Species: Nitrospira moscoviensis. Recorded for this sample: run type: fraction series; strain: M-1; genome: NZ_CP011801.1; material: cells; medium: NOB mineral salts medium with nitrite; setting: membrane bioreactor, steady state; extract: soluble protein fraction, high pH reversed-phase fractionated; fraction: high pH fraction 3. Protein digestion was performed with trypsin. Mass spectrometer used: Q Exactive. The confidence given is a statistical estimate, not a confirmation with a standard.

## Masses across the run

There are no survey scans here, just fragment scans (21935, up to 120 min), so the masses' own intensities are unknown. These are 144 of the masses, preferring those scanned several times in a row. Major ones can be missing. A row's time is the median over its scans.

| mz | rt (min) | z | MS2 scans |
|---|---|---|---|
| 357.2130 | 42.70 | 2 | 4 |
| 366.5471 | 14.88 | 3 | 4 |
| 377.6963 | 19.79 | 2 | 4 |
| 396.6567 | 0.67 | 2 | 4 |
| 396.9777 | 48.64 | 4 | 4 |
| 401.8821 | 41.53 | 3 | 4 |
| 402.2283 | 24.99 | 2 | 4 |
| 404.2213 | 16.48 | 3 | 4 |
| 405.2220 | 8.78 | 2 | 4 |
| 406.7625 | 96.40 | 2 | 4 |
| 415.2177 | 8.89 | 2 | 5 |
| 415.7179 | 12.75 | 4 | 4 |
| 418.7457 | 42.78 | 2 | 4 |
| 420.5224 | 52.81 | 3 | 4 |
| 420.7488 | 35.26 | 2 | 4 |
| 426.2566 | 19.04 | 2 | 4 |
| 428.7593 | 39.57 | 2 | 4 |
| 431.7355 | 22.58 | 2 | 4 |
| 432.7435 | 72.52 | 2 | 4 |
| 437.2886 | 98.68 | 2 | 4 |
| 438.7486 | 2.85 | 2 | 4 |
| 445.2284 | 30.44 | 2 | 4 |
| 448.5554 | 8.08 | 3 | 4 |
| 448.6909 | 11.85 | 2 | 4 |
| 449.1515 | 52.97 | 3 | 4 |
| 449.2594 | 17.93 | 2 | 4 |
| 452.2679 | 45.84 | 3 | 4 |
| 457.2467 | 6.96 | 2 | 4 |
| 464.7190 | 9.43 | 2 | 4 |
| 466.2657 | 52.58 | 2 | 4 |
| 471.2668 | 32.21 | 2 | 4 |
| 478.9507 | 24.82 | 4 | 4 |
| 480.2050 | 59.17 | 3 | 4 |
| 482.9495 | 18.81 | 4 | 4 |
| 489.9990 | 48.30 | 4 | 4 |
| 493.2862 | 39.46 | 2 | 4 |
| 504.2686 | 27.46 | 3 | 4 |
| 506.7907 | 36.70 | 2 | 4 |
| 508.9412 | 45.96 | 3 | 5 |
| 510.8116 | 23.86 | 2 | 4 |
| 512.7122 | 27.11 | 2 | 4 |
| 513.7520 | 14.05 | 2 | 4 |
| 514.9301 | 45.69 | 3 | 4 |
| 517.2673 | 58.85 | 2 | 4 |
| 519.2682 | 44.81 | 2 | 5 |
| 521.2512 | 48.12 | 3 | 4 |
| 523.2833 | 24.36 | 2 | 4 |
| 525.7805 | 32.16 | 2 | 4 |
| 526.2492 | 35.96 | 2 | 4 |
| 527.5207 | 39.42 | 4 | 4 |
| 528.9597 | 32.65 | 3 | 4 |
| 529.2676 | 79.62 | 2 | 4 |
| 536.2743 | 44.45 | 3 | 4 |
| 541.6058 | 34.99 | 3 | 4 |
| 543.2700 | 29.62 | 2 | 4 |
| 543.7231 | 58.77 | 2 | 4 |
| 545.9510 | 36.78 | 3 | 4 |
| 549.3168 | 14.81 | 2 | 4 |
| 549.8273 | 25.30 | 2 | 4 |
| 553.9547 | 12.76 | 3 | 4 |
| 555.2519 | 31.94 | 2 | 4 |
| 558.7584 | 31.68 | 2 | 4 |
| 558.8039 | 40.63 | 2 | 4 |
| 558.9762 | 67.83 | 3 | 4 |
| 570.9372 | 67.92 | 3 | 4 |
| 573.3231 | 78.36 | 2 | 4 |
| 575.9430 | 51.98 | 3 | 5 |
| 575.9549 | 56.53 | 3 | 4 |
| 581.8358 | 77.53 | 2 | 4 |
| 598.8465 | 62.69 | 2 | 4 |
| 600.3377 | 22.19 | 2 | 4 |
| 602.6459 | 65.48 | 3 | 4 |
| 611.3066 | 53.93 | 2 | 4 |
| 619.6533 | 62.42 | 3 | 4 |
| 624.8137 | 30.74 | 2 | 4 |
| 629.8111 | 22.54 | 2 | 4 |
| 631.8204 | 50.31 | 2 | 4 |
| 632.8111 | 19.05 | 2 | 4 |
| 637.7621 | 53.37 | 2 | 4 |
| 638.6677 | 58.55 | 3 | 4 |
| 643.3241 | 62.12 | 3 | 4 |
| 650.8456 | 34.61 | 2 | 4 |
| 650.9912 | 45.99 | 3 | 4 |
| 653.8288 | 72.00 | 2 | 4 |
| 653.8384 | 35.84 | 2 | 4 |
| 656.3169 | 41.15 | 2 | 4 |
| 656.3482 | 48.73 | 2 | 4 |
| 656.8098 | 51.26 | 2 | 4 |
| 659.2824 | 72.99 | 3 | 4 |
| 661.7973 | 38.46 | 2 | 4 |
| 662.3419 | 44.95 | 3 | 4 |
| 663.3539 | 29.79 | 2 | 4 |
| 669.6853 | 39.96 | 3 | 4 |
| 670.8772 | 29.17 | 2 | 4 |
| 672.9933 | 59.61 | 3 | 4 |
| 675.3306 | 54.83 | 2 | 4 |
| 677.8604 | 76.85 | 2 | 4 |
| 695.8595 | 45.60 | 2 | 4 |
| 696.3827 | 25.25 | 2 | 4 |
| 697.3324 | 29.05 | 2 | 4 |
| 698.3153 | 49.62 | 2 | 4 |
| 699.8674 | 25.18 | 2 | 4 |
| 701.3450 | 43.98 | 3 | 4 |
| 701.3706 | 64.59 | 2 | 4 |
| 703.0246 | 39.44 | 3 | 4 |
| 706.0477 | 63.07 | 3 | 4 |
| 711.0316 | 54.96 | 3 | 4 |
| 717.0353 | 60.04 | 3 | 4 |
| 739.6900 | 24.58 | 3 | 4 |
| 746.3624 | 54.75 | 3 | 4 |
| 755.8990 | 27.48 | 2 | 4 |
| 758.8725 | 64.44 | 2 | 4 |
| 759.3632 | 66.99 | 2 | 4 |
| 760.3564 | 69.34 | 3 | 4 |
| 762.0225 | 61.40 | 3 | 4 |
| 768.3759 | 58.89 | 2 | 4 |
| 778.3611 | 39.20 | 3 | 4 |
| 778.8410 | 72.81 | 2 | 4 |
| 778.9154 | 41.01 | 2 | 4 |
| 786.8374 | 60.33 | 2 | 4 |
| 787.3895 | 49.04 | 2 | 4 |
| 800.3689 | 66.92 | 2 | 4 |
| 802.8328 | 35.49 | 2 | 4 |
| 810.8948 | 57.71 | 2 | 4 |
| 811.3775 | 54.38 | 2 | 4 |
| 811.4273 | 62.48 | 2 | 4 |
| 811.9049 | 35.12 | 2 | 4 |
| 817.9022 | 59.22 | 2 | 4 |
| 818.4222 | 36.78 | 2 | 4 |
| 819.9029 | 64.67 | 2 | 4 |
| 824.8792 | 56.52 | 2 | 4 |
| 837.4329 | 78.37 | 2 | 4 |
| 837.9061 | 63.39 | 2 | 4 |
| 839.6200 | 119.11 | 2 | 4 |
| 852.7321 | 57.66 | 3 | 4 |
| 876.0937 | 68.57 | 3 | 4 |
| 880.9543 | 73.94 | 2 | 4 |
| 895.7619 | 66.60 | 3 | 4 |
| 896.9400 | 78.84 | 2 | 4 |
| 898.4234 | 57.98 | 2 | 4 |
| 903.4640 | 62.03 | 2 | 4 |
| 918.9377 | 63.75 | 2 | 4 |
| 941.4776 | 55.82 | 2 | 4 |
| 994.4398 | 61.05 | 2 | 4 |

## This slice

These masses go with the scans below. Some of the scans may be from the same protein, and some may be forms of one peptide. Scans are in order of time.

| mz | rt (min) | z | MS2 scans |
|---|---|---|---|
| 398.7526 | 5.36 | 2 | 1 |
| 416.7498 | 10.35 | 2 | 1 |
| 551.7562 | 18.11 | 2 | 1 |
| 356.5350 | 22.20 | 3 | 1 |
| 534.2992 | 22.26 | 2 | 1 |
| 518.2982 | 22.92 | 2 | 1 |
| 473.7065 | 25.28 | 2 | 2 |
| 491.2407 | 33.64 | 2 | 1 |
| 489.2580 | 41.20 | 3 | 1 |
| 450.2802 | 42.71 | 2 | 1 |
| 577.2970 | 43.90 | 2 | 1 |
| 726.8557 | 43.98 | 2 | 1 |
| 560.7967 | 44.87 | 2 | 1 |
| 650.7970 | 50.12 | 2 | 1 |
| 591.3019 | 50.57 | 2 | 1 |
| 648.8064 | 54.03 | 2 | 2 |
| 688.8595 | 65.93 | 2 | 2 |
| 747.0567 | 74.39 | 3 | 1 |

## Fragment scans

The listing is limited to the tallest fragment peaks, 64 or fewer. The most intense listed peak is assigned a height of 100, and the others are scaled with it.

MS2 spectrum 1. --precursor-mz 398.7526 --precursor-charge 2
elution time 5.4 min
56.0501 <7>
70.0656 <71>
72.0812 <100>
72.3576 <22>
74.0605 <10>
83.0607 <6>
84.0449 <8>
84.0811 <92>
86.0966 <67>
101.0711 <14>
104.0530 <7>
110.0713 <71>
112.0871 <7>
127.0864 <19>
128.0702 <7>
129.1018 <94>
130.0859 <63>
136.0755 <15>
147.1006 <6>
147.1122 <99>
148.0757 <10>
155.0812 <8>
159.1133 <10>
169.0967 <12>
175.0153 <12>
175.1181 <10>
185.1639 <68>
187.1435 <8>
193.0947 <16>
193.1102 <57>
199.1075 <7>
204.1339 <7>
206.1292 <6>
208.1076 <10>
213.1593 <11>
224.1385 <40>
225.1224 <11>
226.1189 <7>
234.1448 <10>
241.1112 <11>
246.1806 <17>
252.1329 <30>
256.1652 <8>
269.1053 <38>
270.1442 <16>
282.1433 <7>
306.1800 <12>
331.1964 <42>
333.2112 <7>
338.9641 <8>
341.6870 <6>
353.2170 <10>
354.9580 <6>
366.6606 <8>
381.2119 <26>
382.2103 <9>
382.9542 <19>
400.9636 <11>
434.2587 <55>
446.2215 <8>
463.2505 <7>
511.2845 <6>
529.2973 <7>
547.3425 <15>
Sequences that fit: no reliable match

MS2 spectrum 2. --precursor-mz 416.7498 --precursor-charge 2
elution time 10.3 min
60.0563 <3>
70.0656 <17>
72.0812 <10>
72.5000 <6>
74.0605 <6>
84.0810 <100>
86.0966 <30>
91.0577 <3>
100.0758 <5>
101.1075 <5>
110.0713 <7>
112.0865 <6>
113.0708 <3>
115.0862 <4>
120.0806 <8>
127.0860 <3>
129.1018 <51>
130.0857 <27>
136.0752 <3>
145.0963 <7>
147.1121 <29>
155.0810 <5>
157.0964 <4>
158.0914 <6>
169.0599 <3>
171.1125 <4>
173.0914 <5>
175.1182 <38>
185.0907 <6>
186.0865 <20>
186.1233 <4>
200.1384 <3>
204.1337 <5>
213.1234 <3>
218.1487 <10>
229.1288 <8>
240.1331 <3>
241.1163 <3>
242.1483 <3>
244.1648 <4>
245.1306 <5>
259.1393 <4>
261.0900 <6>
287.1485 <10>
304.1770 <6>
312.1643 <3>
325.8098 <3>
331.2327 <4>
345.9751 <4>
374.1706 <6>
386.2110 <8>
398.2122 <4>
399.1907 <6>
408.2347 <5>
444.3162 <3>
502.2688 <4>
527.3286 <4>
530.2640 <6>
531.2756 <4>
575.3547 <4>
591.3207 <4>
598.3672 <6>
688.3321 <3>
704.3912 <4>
Sequences that fit:
#1 KEMLLAK, probability 99%
From: Pyruvate:ferredoxin oxidoreductase gamma subunit (porC, A0A0K2G9G6)
Peak annotations: 84.08 immonium K-NH3 | 129.10 y(1)-H2O | 86.10 immonium L/I | 147.11 y(1) | 130.09 y(1)-NH3 | 218.15 y(2) | 374.17 int(EML) | 408.23 p-NH3 2+ | 101.11 a(1) | 704.39 y(6) | 575.35 y(5) | 502.27 b(4) | 331.23 y(3) | 444.32 y(4) | 240.13 b(2)-H2O | 241.12 b(2)-NH3 | 200.14 y(2)-H2O

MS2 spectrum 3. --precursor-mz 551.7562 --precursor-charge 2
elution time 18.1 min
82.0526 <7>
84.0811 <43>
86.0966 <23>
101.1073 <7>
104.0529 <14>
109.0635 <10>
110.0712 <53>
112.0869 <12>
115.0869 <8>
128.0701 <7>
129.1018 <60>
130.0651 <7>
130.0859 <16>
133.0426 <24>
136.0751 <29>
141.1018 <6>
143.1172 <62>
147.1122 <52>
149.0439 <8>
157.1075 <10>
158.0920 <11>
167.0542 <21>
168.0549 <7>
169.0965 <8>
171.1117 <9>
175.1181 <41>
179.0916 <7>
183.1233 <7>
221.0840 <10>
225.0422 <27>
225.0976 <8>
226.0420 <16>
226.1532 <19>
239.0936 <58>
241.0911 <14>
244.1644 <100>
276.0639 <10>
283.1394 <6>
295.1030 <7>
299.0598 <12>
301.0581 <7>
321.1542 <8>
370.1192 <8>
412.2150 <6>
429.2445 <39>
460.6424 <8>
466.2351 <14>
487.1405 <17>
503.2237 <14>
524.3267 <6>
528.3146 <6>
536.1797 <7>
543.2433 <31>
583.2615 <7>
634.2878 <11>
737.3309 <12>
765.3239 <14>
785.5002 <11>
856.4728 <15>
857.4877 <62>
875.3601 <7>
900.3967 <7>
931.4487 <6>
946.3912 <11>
Sequences that fit:
#1 RAYENMYR, probability 99%
From: Putative Peptidyl-prolyl cis-trans isomerase D (NITMOv2_0866, A0A0K2G8J9)
Peak annotations: 175.12 y(1) | 543.24 p-NH3 2+ | 136.08 immonium Y | 503.22 b(4)-NH3 | 104.05 immonium M | 765.32 b(6) | 737.33 a(6) | 112.09 immonium R-NH3 | 634.29 b(5) | 158.09 y(1)-NH3 | 946.39 y(7) | 157.11 y(1)-H2O | 321.15 y(2)-NH3 | 583.26 y(4) | 875.36 y(6)

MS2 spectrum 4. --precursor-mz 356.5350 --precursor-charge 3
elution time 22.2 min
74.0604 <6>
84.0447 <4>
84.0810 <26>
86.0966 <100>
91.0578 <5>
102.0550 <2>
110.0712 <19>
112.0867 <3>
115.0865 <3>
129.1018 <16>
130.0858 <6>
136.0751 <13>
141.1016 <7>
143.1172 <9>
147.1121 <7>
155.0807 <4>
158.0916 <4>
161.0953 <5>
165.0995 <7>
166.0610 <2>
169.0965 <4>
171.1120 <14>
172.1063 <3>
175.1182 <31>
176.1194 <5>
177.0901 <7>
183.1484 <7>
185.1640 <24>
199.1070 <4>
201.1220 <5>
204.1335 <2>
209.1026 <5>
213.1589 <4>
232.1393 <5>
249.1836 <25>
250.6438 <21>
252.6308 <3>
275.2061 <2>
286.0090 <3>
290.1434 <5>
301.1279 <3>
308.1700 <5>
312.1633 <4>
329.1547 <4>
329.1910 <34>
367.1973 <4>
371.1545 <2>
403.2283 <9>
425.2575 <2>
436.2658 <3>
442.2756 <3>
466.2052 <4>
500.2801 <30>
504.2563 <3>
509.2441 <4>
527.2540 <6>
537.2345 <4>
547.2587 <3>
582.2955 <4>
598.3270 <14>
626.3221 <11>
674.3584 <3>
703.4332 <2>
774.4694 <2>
Sequences that fit:
#1 DGRPTVIPGR, probability 99%
From: Chaperone protein DnaK (dnaK, A0A0K2GIK4)
Peak annotations: 86.10 immonium L/I | 329.19 y(3) | 175.12 y(1) | 598.33 a(6) | 626.32 b(6) | 165.10 y(3) 2+ | 527.25 b(5) | 74.06 immonium T | 232.14 y(2) | 176.12 y(1) isotope | 509.24 b(5)-H2O | 312.16 y(3)-NH3 | 329.15 b(3) | 158.09 y(1)-NH3 | 112.09 immonium R-NH3 | 442.28 y(4)

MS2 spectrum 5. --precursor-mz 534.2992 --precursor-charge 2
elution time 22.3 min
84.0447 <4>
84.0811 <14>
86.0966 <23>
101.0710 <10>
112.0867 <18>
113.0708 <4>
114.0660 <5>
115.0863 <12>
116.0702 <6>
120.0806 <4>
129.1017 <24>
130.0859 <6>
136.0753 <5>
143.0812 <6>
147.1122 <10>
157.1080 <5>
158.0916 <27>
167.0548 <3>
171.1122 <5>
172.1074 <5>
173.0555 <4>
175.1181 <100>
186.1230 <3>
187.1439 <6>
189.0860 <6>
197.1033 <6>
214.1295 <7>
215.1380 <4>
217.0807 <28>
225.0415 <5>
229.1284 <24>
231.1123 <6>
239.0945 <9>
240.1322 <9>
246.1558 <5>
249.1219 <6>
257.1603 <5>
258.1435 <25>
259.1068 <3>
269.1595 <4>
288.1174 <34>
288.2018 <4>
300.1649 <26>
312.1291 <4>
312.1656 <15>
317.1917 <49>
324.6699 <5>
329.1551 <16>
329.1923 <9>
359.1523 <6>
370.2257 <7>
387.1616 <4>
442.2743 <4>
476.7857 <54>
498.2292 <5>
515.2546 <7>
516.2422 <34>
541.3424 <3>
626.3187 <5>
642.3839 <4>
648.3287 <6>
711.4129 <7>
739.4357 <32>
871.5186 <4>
The same neutral mass as scan 4, in a different charge state and at about the same time. The peaks in common include that scan's b(3), b(6), y(1), y(3) and y(4).
Sequences that fit:
#1 DGRPTVIPGR, probability 99%
From: Chaperone protein DnaK (dnaK, A0A0K2GIK4)
Peak annotations: 175.12 y(1) | 476.79 y(9) 2+ | 739.44 y(7) | 158.09 y(1)-NH3 | 86.10 immonium L/I | 112.09 immonium R-NH3 | 329.16 b(3) | 312.17 y(3)-NH3 | 329.19 y(3) | 214.13 y(2)-H2O | 370.23 y(7) 2+ | 626.32 b(6) | 157.11 y(1)-H2O | 312.13 b(3)-NH3 | 442.27 y(4) | 642.38 y(6) | 173.06 b(2) | 541.34 y(5)

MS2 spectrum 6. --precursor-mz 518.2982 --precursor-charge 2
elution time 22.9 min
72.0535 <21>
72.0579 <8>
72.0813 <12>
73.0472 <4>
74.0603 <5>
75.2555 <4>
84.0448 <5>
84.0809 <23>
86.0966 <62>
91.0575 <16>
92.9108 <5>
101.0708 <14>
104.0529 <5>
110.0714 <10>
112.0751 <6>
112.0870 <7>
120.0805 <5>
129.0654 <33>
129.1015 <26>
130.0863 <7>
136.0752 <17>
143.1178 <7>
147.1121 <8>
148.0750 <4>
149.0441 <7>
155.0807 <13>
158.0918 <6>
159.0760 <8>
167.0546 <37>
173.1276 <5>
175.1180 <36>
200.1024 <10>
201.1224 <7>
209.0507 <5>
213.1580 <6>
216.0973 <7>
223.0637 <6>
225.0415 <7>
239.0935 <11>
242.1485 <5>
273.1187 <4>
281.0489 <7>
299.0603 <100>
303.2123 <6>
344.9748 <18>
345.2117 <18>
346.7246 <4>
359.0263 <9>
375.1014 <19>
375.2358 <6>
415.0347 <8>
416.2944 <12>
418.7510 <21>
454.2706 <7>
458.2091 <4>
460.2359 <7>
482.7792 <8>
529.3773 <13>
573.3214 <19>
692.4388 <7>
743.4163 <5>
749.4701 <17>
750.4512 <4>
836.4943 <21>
Sequences that fit:
#1 AGASGYLLKR, probability 99%
From: Response regulator, LuxR family (NITMOv2_4038, A0A0K2GIJ7)
Peak annotations: 86.10 immonium L/I | 175.12 y(1) | 129.07 b(2) | 84.08 immonium K-NH3 | 418.75 y(7) 2+ | 836.49 y(7) | 749.47 y(6) | 136.08 immonium Y | 101.07 a(2) | 529.38 y(4) | 416.29 y(3) | 200.10 b(3) | 482.78 y(9) 2+ | 454.27 y(8) 2+ | 692.44 y(5) | 112.09 immonium R-NH3 | 216.10 int(GAS) | 375.24 y(6) 2+ | 303.21 y(2) | 158.09 y(1)-NH3 | 346.72 y(5) 2+ | 273.12 int(GASG)

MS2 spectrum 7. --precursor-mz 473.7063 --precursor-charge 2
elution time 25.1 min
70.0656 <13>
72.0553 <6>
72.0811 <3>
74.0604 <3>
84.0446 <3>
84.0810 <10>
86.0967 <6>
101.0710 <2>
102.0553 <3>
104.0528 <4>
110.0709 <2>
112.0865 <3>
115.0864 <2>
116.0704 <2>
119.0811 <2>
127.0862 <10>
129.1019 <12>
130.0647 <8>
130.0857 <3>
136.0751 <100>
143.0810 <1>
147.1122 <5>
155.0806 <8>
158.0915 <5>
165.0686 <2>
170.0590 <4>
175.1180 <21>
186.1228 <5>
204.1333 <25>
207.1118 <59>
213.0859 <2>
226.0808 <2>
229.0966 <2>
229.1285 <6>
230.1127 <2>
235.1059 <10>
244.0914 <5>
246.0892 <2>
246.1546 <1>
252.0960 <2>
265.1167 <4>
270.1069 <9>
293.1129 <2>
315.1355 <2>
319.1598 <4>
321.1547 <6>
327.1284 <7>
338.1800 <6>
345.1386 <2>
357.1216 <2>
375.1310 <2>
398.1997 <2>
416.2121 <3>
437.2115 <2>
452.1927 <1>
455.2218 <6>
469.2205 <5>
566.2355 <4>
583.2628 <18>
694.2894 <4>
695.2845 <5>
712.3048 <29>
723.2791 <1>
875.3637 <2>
Against scan 3, this peptide measures about 156.10 Da lighter. Shared peaks include scan 3's y(1), y(4) and y(6).
Sequences that fit:
#1 AYENMYR, probability 99%
From: Putative Peptidyl-prolyl cis-trans isomerase D (NITMOv2_0866, A0A0K2G8J9)
Peak annotations: 136.08 immonium Y | 207.11 a(2) | 712.30 y(5) | 175.12 y(1) | 583.26 y(4) | 235.11 b(2) | 321.15 y(2)-NH3 | 338.18 y(2) | 158.09 y(1)-NH3 | 244.09 int(EN) | 695.28 y(5)-NH3 | 469.22 y(3) | 694.29 y(5)-H2O | 265.12 int(YE-CO) | 104.05 immonium M | 566.24 y(4)-NH3 | 102.06 immonium E | 84.04 immonium E-H2O | 112.09 immonium R-NH3 | 293.11 int(YE) | 226.08 int(EN-H2O) | 375.13 int(ENM) | 357.12 int(ENM-H2O) | 246.09 int(NM) | 875.36 y(6) | 452.19 y(3)-NH3

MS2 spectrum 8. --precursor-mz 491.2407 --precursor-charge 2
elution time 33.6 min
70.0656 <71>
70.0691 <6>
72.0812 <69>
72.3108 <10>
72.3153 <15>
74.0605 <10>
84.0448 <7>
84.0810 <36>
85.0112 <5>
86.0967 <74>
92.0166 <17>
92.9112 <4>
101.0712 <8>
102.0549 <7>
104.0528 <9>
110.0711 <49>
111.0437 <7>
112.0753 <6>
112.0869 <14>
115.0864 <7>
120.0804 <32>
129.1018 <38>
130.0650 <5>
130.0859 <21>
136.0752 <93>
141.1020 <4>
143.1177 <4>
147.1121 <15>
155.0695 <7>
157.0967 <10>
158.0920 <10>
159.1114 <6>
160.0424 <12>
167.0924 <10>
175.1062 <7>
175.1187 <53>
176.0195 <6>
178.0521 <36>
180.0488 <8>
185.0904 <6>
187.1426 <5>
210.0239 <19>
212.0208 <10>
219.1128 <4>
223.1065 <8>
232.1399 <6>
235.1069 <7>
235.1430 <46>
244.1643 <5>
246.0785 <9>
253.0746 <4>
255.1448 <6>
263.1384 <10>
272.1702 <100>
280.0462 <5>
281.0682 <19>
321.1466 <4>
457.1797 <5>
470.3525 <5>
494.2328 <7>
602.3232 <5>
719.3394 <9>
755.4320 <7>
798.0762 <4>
Sequences that fit:
#1 YVFANDPR, probability 75%
From: Uncharacterized protein (NITMOv2_4191, A0A0K2GI13), if the peptide is right
Peak annotations: 272.17 y(2) | 136.08 immonium Y | 70.07 immonium P | 72.08 immonium V | 175.12 y(1) | 235.14 a(2) | 120.08 immonium F | 112.09 immonium R-NH3 | 158.09 y(1)-NH3 | 263.14 b(2) | 719.34 y(6) | 255.14 y(2)-NH3 | 219.11 int(FA)

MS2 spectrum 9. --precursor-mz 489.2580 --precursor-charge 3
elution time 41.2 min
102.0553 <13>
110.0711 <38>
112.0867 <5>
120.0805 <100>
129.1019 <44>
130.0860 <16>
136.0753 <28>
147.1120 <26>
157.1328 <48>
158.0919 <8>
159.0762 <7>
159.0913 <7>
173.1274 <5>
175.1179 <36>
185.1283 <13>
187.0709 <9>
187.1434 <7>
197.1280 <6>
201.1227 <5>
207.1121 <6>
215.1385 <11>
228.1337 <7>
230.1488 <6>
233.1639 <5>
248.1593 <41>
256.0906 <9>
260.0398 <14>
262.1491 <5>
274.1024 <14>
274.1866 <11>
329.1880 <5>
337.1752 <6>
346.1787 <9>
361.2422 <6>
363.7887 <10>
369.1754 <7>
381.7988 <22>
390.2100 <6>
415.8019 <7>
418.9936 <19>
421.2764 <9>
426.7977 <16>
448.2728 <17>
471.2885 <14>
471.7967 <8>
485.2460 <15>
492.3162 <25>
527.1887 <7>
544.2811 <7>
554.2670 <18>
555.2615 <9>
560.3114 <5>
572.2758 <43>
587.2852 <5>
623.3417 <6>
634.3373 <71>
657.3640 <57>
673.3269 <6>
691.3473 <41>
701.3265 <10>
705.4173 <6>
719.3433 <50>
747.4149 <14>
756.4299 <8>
Sequences that fit:
#1 QRAESFLGESITK, probability 99%
From: Chaperone protein DnaK (dnaK, A0A0K2GIK4)
Peak annotations: 120.08 immonium F | 634.34 y(6) | 719.34 b(6) | 129.10 y(1)-H2O | 572.28 b(5) | 691.35 a(6) | 248.16 y(2) | 147.11 y(1) | 554.27 b(5)-H2O | 448.27 y(4) | 130.09 y(1)-NH3 | 485.25 b(4) | 274.10 int(GES) | 747.41 y(7) | 102.06 immonium E | 701.33 b(6)-H2O | 256.09 int(GES-H2O) | 544.28 a(5) | 361.24 y(3) | 230.15 y(2)-H2O | 112.09 immonium R-NH3

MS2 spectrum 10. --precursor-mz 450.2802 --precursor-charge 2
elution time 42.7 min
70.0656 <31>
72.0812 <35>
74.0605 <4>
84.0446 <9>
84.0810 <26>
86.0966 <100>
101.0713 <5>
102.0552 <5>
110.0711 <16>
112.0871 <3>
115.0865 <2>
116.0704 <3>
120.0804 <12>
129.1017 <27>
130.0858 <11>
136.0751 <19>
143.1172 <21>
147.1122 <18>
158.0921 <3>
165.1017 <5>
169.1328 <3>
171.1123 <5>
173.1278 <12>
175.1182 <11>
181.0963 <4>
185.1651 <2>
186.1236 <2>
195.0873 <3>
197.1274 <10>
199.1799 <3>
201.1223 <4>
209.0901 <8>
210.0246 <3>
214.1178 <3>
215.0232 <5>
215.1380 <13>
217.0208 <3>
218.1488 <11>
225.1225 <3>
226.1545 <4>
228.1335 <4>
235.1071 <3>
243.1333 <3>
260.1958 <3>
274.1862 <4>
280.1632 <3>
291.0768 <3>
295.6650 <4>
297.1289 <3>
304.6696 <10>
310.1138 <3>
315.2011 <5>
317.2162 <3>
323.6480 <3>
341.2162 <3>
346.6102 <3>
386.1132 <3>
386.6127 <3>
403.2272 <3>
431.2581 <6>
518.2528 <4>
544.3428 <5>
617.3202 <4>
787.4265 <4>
Sequences that fit:
#1 ELLINVAK, probability 80%
#2 ELLLNVAK, probability 20%
From: Oxygen sensor histidine kinase NreB (NITMOv2_2678, A0A0K2GDQ6)
Peak annotations, taking the likeliest candidate: 86.10 immonium L/I | 72.08 immonium V | 129.10 y(1)-H2O | 84.08 immonium K-NH3 | 147.11 y(1) | 215.14 a(2) | 130.09 y(1)-NH3 | 218.15 y(2) | 84.04 immonium E-H2O | 431.26 y(4) | 544.34 y(5) | 102.06 a(1) | 201.12 y(2)-NH3 | 341.22 int(LIN) | 243.13 b(2) | 225.12 b(2)-H2O | 317.22 y(3)
Probable second peptide in the scan: LGLVDEVR, 2+, precursor 450.76. Ions: 171.11 b(2) | 175.12 y(1) | 274.19 y(2) | 403.23 y(3) | 518.25 y(4) | 617.32 y(5) | 787.43 y(7)

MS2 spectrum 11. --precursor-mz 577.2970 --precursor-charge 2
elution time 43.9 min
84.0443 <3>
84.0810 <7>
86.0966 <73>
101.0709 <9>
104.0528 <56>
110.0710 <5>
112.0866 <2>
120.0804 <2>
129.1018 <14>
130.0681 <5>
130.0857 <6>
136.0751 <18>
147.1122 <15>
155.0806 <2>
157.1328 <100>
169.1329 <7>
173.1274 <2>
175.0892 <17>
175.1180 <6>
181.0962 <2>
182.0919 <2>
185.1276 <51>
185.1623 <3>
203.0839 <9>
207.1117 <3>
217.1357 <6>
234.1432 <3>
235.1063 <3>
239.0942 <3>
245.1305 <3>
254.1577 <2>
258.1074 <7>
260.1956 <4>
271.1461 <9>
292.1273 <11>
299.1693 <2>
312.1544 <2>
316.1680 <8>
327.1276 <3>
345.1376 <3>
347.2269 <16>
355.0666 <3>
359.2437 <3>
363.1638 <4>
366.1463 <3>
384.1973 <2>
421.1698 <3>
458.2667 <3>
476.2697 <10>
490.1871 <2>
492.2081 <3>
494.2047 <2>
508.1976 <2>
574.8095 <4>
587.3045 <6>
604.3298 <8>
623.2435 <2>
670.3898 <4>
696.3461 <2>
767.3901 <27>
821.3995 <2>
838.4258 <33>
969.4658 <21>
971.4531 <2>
Sequences that fit:
#1 ALMAYQESLK, probability 99%
From: Putative Peptidyl-prolyl cis-trans isomerase D (NITMOv2_0866, A0A0K2G8J9)
Peak annotations: 157.13 a(2) | 86.10 immonium L/I | 104.05 immonium M | 185.13 b(2) | 838.43 y(7) | 767.39 y(6) | 969.47 y(8) | 136.08 immonium Y | 175.09 int(MA-CO) | 347.23 y(3) | 147.11 y(1) | 129.10 y(1)-H2O | 292.13 int(YQ) | 476.27 y(4) | 203.08 int(MA) | 101.07 immonium Q | 604.33 y(5) | 316.17 b(3) | 84.08 immonium K-NH3 | 258.11 int(QE) | 587.30 y(5)-NH3 | 130.09 y(1)-NH3 | 217.14 int(LM-CO) | 363.16 int(AYQ) | 260.20 y(2) | 421.17 int(YQE) | 84.04 immonium E-H2O | 366.15 int(MAY) | 345.14 int(QES) | 492.21 int(AYQE) | 235.11 int(AY) | 207.11 int(AY-CO) | 245.13 int(LM) | 327.13 int(QES-H2O) | 508.20 int(YQES) | 494.20 int(MAYQ) | 821.40 y(7)-NH3 | 384.20 y(6) 2+

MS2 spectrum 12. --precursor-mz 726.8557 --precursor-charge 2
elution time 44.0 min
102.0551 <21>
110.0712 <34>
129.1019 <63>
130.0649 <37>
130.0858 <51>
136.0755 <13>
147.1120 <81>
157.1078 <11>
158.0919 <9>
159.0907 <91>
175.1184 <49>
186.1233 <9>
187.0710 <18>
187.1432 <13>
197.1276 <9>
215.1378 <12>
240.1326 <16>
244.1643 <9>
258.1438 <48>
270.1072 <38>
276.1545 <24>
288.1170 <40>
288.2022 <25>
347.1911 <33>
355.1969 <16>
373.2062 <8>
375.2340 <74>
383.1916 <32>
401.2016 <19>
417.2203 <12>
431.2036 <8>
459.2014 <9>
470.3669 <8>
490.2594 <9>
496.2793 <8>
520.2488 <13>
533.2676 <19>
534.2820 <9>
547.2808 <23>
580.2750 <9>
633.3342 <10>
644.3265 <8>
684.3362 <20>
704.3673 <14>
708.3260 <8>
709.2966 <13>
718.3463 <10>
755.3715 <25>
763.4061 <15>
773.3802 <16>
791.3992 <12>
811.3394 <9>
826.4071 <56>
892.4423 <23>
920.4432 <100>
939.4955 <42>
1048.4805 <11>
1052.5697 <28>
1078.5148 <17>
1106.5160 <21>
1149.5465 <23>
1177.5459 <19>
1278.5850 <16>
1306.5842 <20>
Sequences that fit:
#1 RAYEIASEWAEK, probability 99%
From: Pyruvate:ferredoxin oxidoreductase gamma subunit (porC, A0A0K2G9G6)
Peak annotations: 920.44 b(8) | 159.09 immonium W | 147.11 y(1) | 129.10 y(1)-H2O | 130.09 y(1)-NH3 | 258.14 y(2)-H2O | 288.12 int(ASE) | 270.11 int(ASE-H2O) | 347.19 y(3) | 276.15 y(2) | 892.44 a(8) | 1106.52 b(9) | 102.06 immonium E | 1306.58 b(11) | 1177.55 b(10) | 401.20 int(EIAS) | 533.27 y(4) | 773.38 b(7)-H2O | 1278.59 y(11)-H2O | 763.41 a(7) | 704.37 b(6) | 520.25 b(4) | 136.08 immonium Y | 791.40 b(7) | 633.33 b(5) | 718.35 p-NH3 2+ | 580.28 b(10)-H2O 2+

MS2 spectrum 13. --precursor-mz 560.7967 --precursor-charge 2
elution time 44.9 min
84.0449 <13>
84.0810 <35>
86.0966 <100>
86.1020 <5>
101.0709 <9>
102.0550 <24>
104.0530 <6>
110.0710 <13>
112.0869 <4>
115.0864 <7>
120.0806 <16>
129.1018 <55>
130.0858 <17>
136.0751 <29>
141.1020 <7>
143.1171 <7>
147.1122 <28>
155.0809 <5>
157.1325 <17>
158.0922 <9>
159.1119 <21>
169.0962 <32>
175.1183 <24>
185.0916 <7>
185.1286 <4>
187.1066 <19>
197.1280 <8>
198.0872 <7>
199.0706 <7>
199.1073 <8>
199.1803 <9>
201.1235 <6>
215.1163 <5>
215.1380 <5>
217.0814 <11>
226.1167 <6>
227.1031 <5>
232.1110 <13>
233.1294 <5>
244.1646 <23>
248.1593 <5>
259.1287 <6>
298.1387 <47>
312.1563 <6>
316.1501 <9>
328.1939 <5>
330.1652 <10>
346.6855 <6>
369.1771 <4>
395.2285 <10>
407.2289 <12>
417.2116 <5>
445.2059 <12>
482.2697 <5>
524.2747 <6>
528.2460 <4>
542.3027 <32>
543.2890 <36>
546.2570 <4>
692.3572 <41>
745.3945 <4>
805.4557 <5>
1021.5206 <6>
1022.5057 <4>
Sequences that fit:
#1 VSELPAEFTK, probability 99%
From: Uncharacterized protein (NITMOv2_2944, A0A0K2GEQ7)
Peak annotations: 86.10 immonium L/I | 129.10 y(1)-H2O | 298.14 b(3)-H2O | 692.36 y(6) | 84.08 immonium K-NH3 | 169.10 b(2)-H2O | 147.11 y(1) | 102.06 immonium E | 159.11 a(2) | 187.11 b(2) | 130.09 y(1)-NH3 | 120.08 immonium F | 84.04 immonium E-H2O | 445.21 int(PAEF) | 217.08 int(SE) | 330.17 int(SEL) | 395.23 y(3) | 316.15 b(3) | 199.07 int(SE-H2O) | 1021.52 y(9) | 524.27 y(4) | 312.16 int(SEL-H2O) | 346.69 y(6) 2+ | 805.46 y(7) | 248.16 y(2) | 546.26 int(PAEFT)

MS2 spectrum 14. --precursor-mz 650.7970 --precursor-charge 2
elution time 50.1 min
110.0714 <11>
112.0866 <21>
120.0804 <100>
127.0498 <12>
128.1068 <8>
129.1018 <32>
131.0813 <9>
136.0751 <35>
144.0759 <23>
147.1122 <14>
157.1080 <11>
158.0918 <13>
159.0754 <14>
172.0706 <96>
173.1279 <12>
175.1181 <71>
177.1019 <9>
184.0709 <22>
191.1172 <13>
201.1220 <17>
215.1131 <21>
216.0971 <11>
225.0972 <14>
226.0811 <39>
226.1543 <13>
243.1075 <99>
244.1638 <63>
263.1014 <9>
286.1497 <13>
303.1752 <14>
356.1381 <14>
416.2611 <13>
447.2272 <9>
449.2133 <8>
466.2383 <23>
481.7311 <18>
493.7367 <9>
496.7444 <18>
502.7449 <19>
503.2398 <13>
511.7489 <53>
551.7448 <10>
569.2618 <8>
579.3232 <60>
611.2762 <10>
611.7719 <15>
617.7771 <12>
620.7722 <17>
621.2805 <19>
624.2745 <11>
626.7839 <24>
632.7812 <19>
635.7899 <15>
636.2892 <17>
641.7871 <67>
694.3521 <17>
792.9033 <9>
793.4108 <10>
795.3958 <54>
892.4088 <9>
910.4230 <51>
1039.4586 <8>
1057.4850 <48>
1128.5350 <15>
Sequences that fit:
#1 NGAFDTDLYQR at M+1, probability 90%
From: Putative Peptidyl-prolyl cis-trans isomerase D (NITMOv2_0866, A0A0K2G8J9)
Peak annotations: 120.08 immonium F | 243.11 b(3) | 172.07 b(2) | 175.12 y(1) | 641.79 p-NH3 2+ | 579.32 y(4) | 795.40 y(6) | 910.42 y(7) | 1057.49 y(8) | 226.08 b(3)-NH3 | 136.08 immonium Y | 466.24 y(3) | 144.08 a(2) | 112.09 immonium R-NH3 | 215.11 a(3) | 694.35 y(5) | 1128.54 y(9) | 303.18 y(2) | 225.10 b(3)-H2O | 286.15 y(2)-NH3 | 158.09 y(1)-NH3 | 157.11 y(1)-H2O | 892.41 y(7)-H2O | 263.10 int(FD) | 449.21 y(3)-NH3

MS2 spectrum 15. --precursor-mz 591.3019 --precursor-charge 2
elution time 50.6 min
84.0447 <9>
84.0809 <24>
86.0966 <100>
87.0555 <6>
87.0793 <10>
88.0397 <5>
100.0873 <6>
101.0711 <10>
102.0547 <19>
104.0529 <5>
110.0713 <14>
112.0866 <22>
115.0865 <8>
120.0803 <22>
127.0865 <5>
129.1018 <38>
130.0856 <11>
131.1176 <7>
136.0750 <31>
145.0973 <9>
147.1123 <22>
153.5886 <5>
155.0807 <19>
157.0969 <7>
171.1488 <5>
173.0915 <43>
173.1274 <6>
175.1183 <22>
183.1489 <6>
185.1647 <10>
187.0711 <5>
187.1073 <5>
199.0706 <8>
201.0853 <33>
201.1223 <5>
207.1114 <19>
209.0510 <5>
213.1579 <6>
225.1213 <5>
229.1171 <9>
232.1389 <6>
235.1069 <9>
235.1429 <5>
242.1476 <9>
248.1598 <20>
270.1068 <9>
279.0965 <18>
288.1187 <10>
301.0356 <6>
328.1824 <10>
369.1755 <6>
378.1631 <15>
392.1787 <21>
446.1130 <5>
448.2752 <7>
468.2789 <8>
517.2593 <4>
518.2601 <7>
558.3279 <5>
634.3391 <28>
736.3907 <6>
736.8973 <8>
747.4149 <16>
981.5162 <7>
Relative to scan 9, the neutral mass is about 284.16 Da lighter. The peaks in common include that scan's y(1), y(2), y(4), y(6) and y(7). Shifted by that mass: scan 9's b(4) to 201.09 (b(2) here), b(5) to 288.12 (b(3) here).
Sequences that fit:
#1 AESFLGESITK, probability 99%
From: Chaperone protein DnaK (dnaK, A0A0K2GIK4)
Peak annotations: 86.10 immonium L/I | 173.09 a(2) | 129.10 y(1)-H2O | 201.09 b(2) | 634.34 y(6) | 84.08 immonium K-NH3 | 147.11 y(1) | 120.08 immonium F | 248.16 y(2) | 102.05 immonium E | 747.41 y(7) | 130.09 y(1)-NH3 | 288.12 b(3) | 270.11 b(3)-H2O | 84.04 immonium E-H2O | 981.52 y(9) | 448.28 y(4)

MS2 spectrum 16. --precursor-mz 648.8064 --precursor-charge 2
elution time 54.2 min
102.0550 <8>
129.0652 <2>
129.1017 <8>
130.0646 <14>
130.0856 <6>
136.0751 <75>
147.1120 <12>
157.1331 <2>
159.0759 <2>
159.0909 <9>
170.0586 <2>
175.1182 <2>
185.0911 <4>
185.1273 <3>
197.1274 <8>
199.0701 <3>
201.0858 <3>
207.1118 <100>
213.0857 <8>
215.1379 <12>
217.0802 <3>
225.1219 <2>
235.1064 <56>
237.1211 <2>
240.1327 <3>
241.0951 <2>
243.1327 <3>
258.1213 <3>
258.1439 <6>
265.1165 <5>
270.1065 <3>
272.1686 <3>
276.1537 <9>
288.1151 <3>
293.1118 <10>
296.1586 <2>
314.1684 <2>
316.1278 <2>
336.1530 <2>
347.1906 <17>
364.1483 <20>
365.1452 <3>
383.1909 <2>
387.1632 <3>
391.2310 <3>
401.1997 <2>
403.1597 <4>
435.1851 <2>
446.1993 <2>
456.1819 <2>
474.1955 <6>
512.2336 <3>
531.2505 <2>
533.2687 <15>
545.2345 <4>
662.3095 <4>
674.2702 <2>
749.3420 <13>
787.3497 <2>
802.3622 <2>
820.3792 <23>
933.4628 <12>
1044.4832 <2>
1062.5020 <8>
Against scan 12, this peptide measures about 156.10 Da lighter. Recurring here: that scan's y(1), y(2), y(3) and y(4). Moved by the same mass: that scan's b(4) to 364.15 (b(3) here).
Sequences that fit:
#1 AYEIASEWAEK, probability 99%
From: Pyruvate:ferredoxin oxidoreductase gamma subunit (porC, A0A0K2G9G6)
Peak annotations: 207.11 a(2) | 136.08 immonium Y | 235.11 b(2) | 820.38 y(7) | 364.15 b(3) | 347.19 y(3) | 533.27 y(4) | 749.34 y(6) | 215.14 int(EI-CO) | 147.11 y(1) | 933.46 y(8) | 293.11 int(YE) | 276.15 y(2) | 159.09 immonium W | 129.10 y(1)-H2O | 102.06 immonium E | 1062.50 y(9) | 474.20 int(ASEW) | 258.14 y(2)-H2O | 130.09 y(1)-NH3 | 265.12 int(YE-CO) | 403.16 int(SEW) | 662.31 y(5) | 270.11 int(ASE-H2O) | 387.16 int(EWA) | 217.08 int(SE) | 243.13 int(EI) | 199.07 int(SE-H2O) | 201.09 int(AE) | 185.13 int(IA) | 288.12 int(ASE) | 258.12 int(WA) | 157.13 int(IA-CO) | 296.16 int(EIA-H2O) | 225.12 int(EI-H2O) | 336.15 a(3) | 316.13 int(EW) | 401.20 int(EIAS) | 159.08 int(AS) | 802.36 y(7)-H2O | 314.17 int(EIA)

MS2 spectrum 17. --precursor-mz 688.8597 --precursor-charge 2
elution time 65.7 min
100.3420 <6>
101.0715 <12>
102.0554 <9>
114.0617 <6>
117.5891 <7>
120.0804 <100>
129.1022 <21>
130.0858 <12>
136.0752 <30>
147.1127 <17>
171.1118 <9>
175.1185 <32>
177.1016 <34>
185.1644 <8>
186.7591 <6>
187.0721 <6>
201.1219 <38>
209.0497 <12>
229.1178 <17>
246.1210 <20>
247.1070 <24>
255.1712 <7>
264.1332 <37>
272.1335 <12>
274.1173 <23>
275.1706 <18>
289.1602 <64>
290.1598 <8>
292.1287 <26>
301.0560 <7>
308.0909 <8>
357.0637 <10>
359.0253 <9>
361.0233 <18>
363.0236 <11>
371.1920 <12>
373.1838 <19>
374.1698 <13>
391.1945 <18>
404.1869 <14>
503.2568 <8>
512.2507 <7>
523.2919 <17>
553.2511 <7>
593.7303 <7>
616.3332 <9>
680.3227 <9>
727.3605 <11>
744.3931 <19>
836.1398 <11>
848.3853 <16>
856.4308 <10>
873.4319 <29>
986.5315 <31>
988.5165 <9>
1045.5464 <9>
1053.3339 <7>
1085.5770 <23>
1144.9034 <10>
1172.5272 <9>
Sequences that fit:
#1 QYVIEQLVDNR, probability 99%
From: Putative Peptidyl-prolyl cis-trans isomerase D (NITMOv2_0866, A0A0K2G8J9)
Peak annotations: 289.16 y(2) | 264.13 a(2) | 175.12 y(1) | 986.53 y(8) | 136.08 immonium Y | 873.43 y(7) | 292.13 b(2) | 274.12 b(2)-H2O | 1085.58 y(9) | 373.18 b(3)-H2O | 744.39 y(6) | 391.19 b(3) | 404.19 y(3) | 374.17 b(3)-NH3 | 101.07 a(1) | 371.19 int(IEQ) | 272.13 y(2)-NH3 | 727.36 y(6)-NH3 | 856.43 y(7)-NH3 | 102.06 immonium E | 616.33 y(5) | 503.26 y(4)

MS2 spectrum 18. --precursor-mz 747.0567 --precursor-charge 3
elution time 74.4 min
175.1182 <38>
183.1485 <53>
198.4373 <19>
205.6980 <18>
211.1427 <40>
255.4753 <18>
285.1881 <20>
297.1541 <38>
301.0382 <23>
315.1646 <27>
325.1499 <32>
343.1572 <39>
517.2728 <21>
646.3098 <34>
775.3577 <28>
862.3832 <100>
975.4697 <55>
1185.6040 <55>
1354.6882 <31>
Sequences that fit:
#1 EGGVVIINSGQPLLSEEDVQR, probability 90%
From: Pyruvate:ferredoxin oxidoreductase gamma subunit (porC, A0A0K2G9G6)
Peak annotations: 862.38 y(7) | 975.47 y(8) | 1185.60 y(10) | 183.15 int(PL-CO) | 211.14 int(PL) | 343.16 b(4) | 175.12 y(1) | 646.31 y(5) | 325.15 b(4)-H2O | 775.36 y(6) | 315.16 a(4) | 517.27 y(4)

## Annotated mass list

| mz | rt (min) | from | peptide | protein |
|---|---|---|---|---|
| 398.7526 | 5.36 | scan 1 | unknown | - |
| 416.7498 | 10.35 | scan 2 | KEMLLAK | porC |
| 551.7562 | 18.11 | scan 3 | RAYENMYR | Putative Peptidyl-prolyl cis-trans isomerase D (A0A0K2G8J9) |
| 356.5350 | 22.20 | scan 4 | DGRPTVIPGR | dnaK |
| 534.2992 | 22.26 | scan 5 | DGRPTVIPGR | dnaK |
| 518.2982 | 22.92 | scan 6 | AGASGYLLKR | Response regulator, LuxR family (A0A0K2GIJ7) |
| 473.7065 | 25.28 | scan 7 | AYENMYR | Putative Peptidyl-prolyl cis-trans isomerase D (A0A0K2G8J9) |
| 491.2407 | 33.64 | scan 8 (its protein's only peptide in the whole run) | YVFANDPR (uncertain) | Uncharacterized protein (A0A0K2GI13), if the peptide is right (rests on one peptide) |
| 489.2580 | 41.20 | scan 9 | QRAESFLGESITK | dnaK |
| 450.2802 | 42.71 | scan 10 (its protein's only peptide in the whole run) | ELLINVAK (I or L uncertain) | Oxygen sensor histidine kinase NreB (A0A0K2GDQ6) (rests on one peptide) |
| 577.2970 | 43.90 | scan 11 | ALMAYQESLK | Putative Peptidyl-prolyl cis-trans isomerase D (A0A0K2G8J9) |
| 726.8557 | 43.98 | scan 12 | RAYEIASEWAEK | porC |
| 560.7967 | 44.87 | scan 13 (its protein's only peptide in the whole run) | VSELPAEFTK | Uncharacterized protein (A0A0K2GEQ7) (rests on one peptide) |
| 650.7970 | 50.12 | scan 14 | NGAFDTDLYQR at M+1 | Putative Peptidyl-prolyl cis-trans isomerase D (A0A0K2G8J9) |
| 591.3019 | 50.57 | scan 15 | AESFLGESITK | dnaK |
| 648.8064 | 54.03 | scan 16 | AYEIASEWAEK | porC |
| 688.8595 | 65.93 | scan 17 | QYVIEQLVDNR | Putative Peptidyl-prolyl cis-trans isomerase D (A0A0K2G8J9) |
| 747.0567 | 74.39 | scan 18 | EGGVVIINSGQPLLSEEDVQR | porC |

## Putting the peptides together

- Scans 2, 12, 16 and 18: 4 peptides of Pyruvate:ferredoxin oxidoreductase gamma subunit (porC, A0A0K2G9G6). These scans cover residues 98-118, 197-203 and 210-221 of its 235 residues.
- Scans 3, 7, 11, 14 and 17: 5 peptides of Putative Peptidyl-prolyl cis-trans isomerase D (NITMOv2_0866, A0A0K2G8J9). These scans cover residues 59-66, 83-93, 124-134 and 211-220 of its 232 residues.
- Scans 4, 5, 9 and 15: 3 peptides of Chaperone protein DnaK (dnaK, A0A0K2GIK4). These scans cover residues 21-30 and 121-133 of its 606 residues.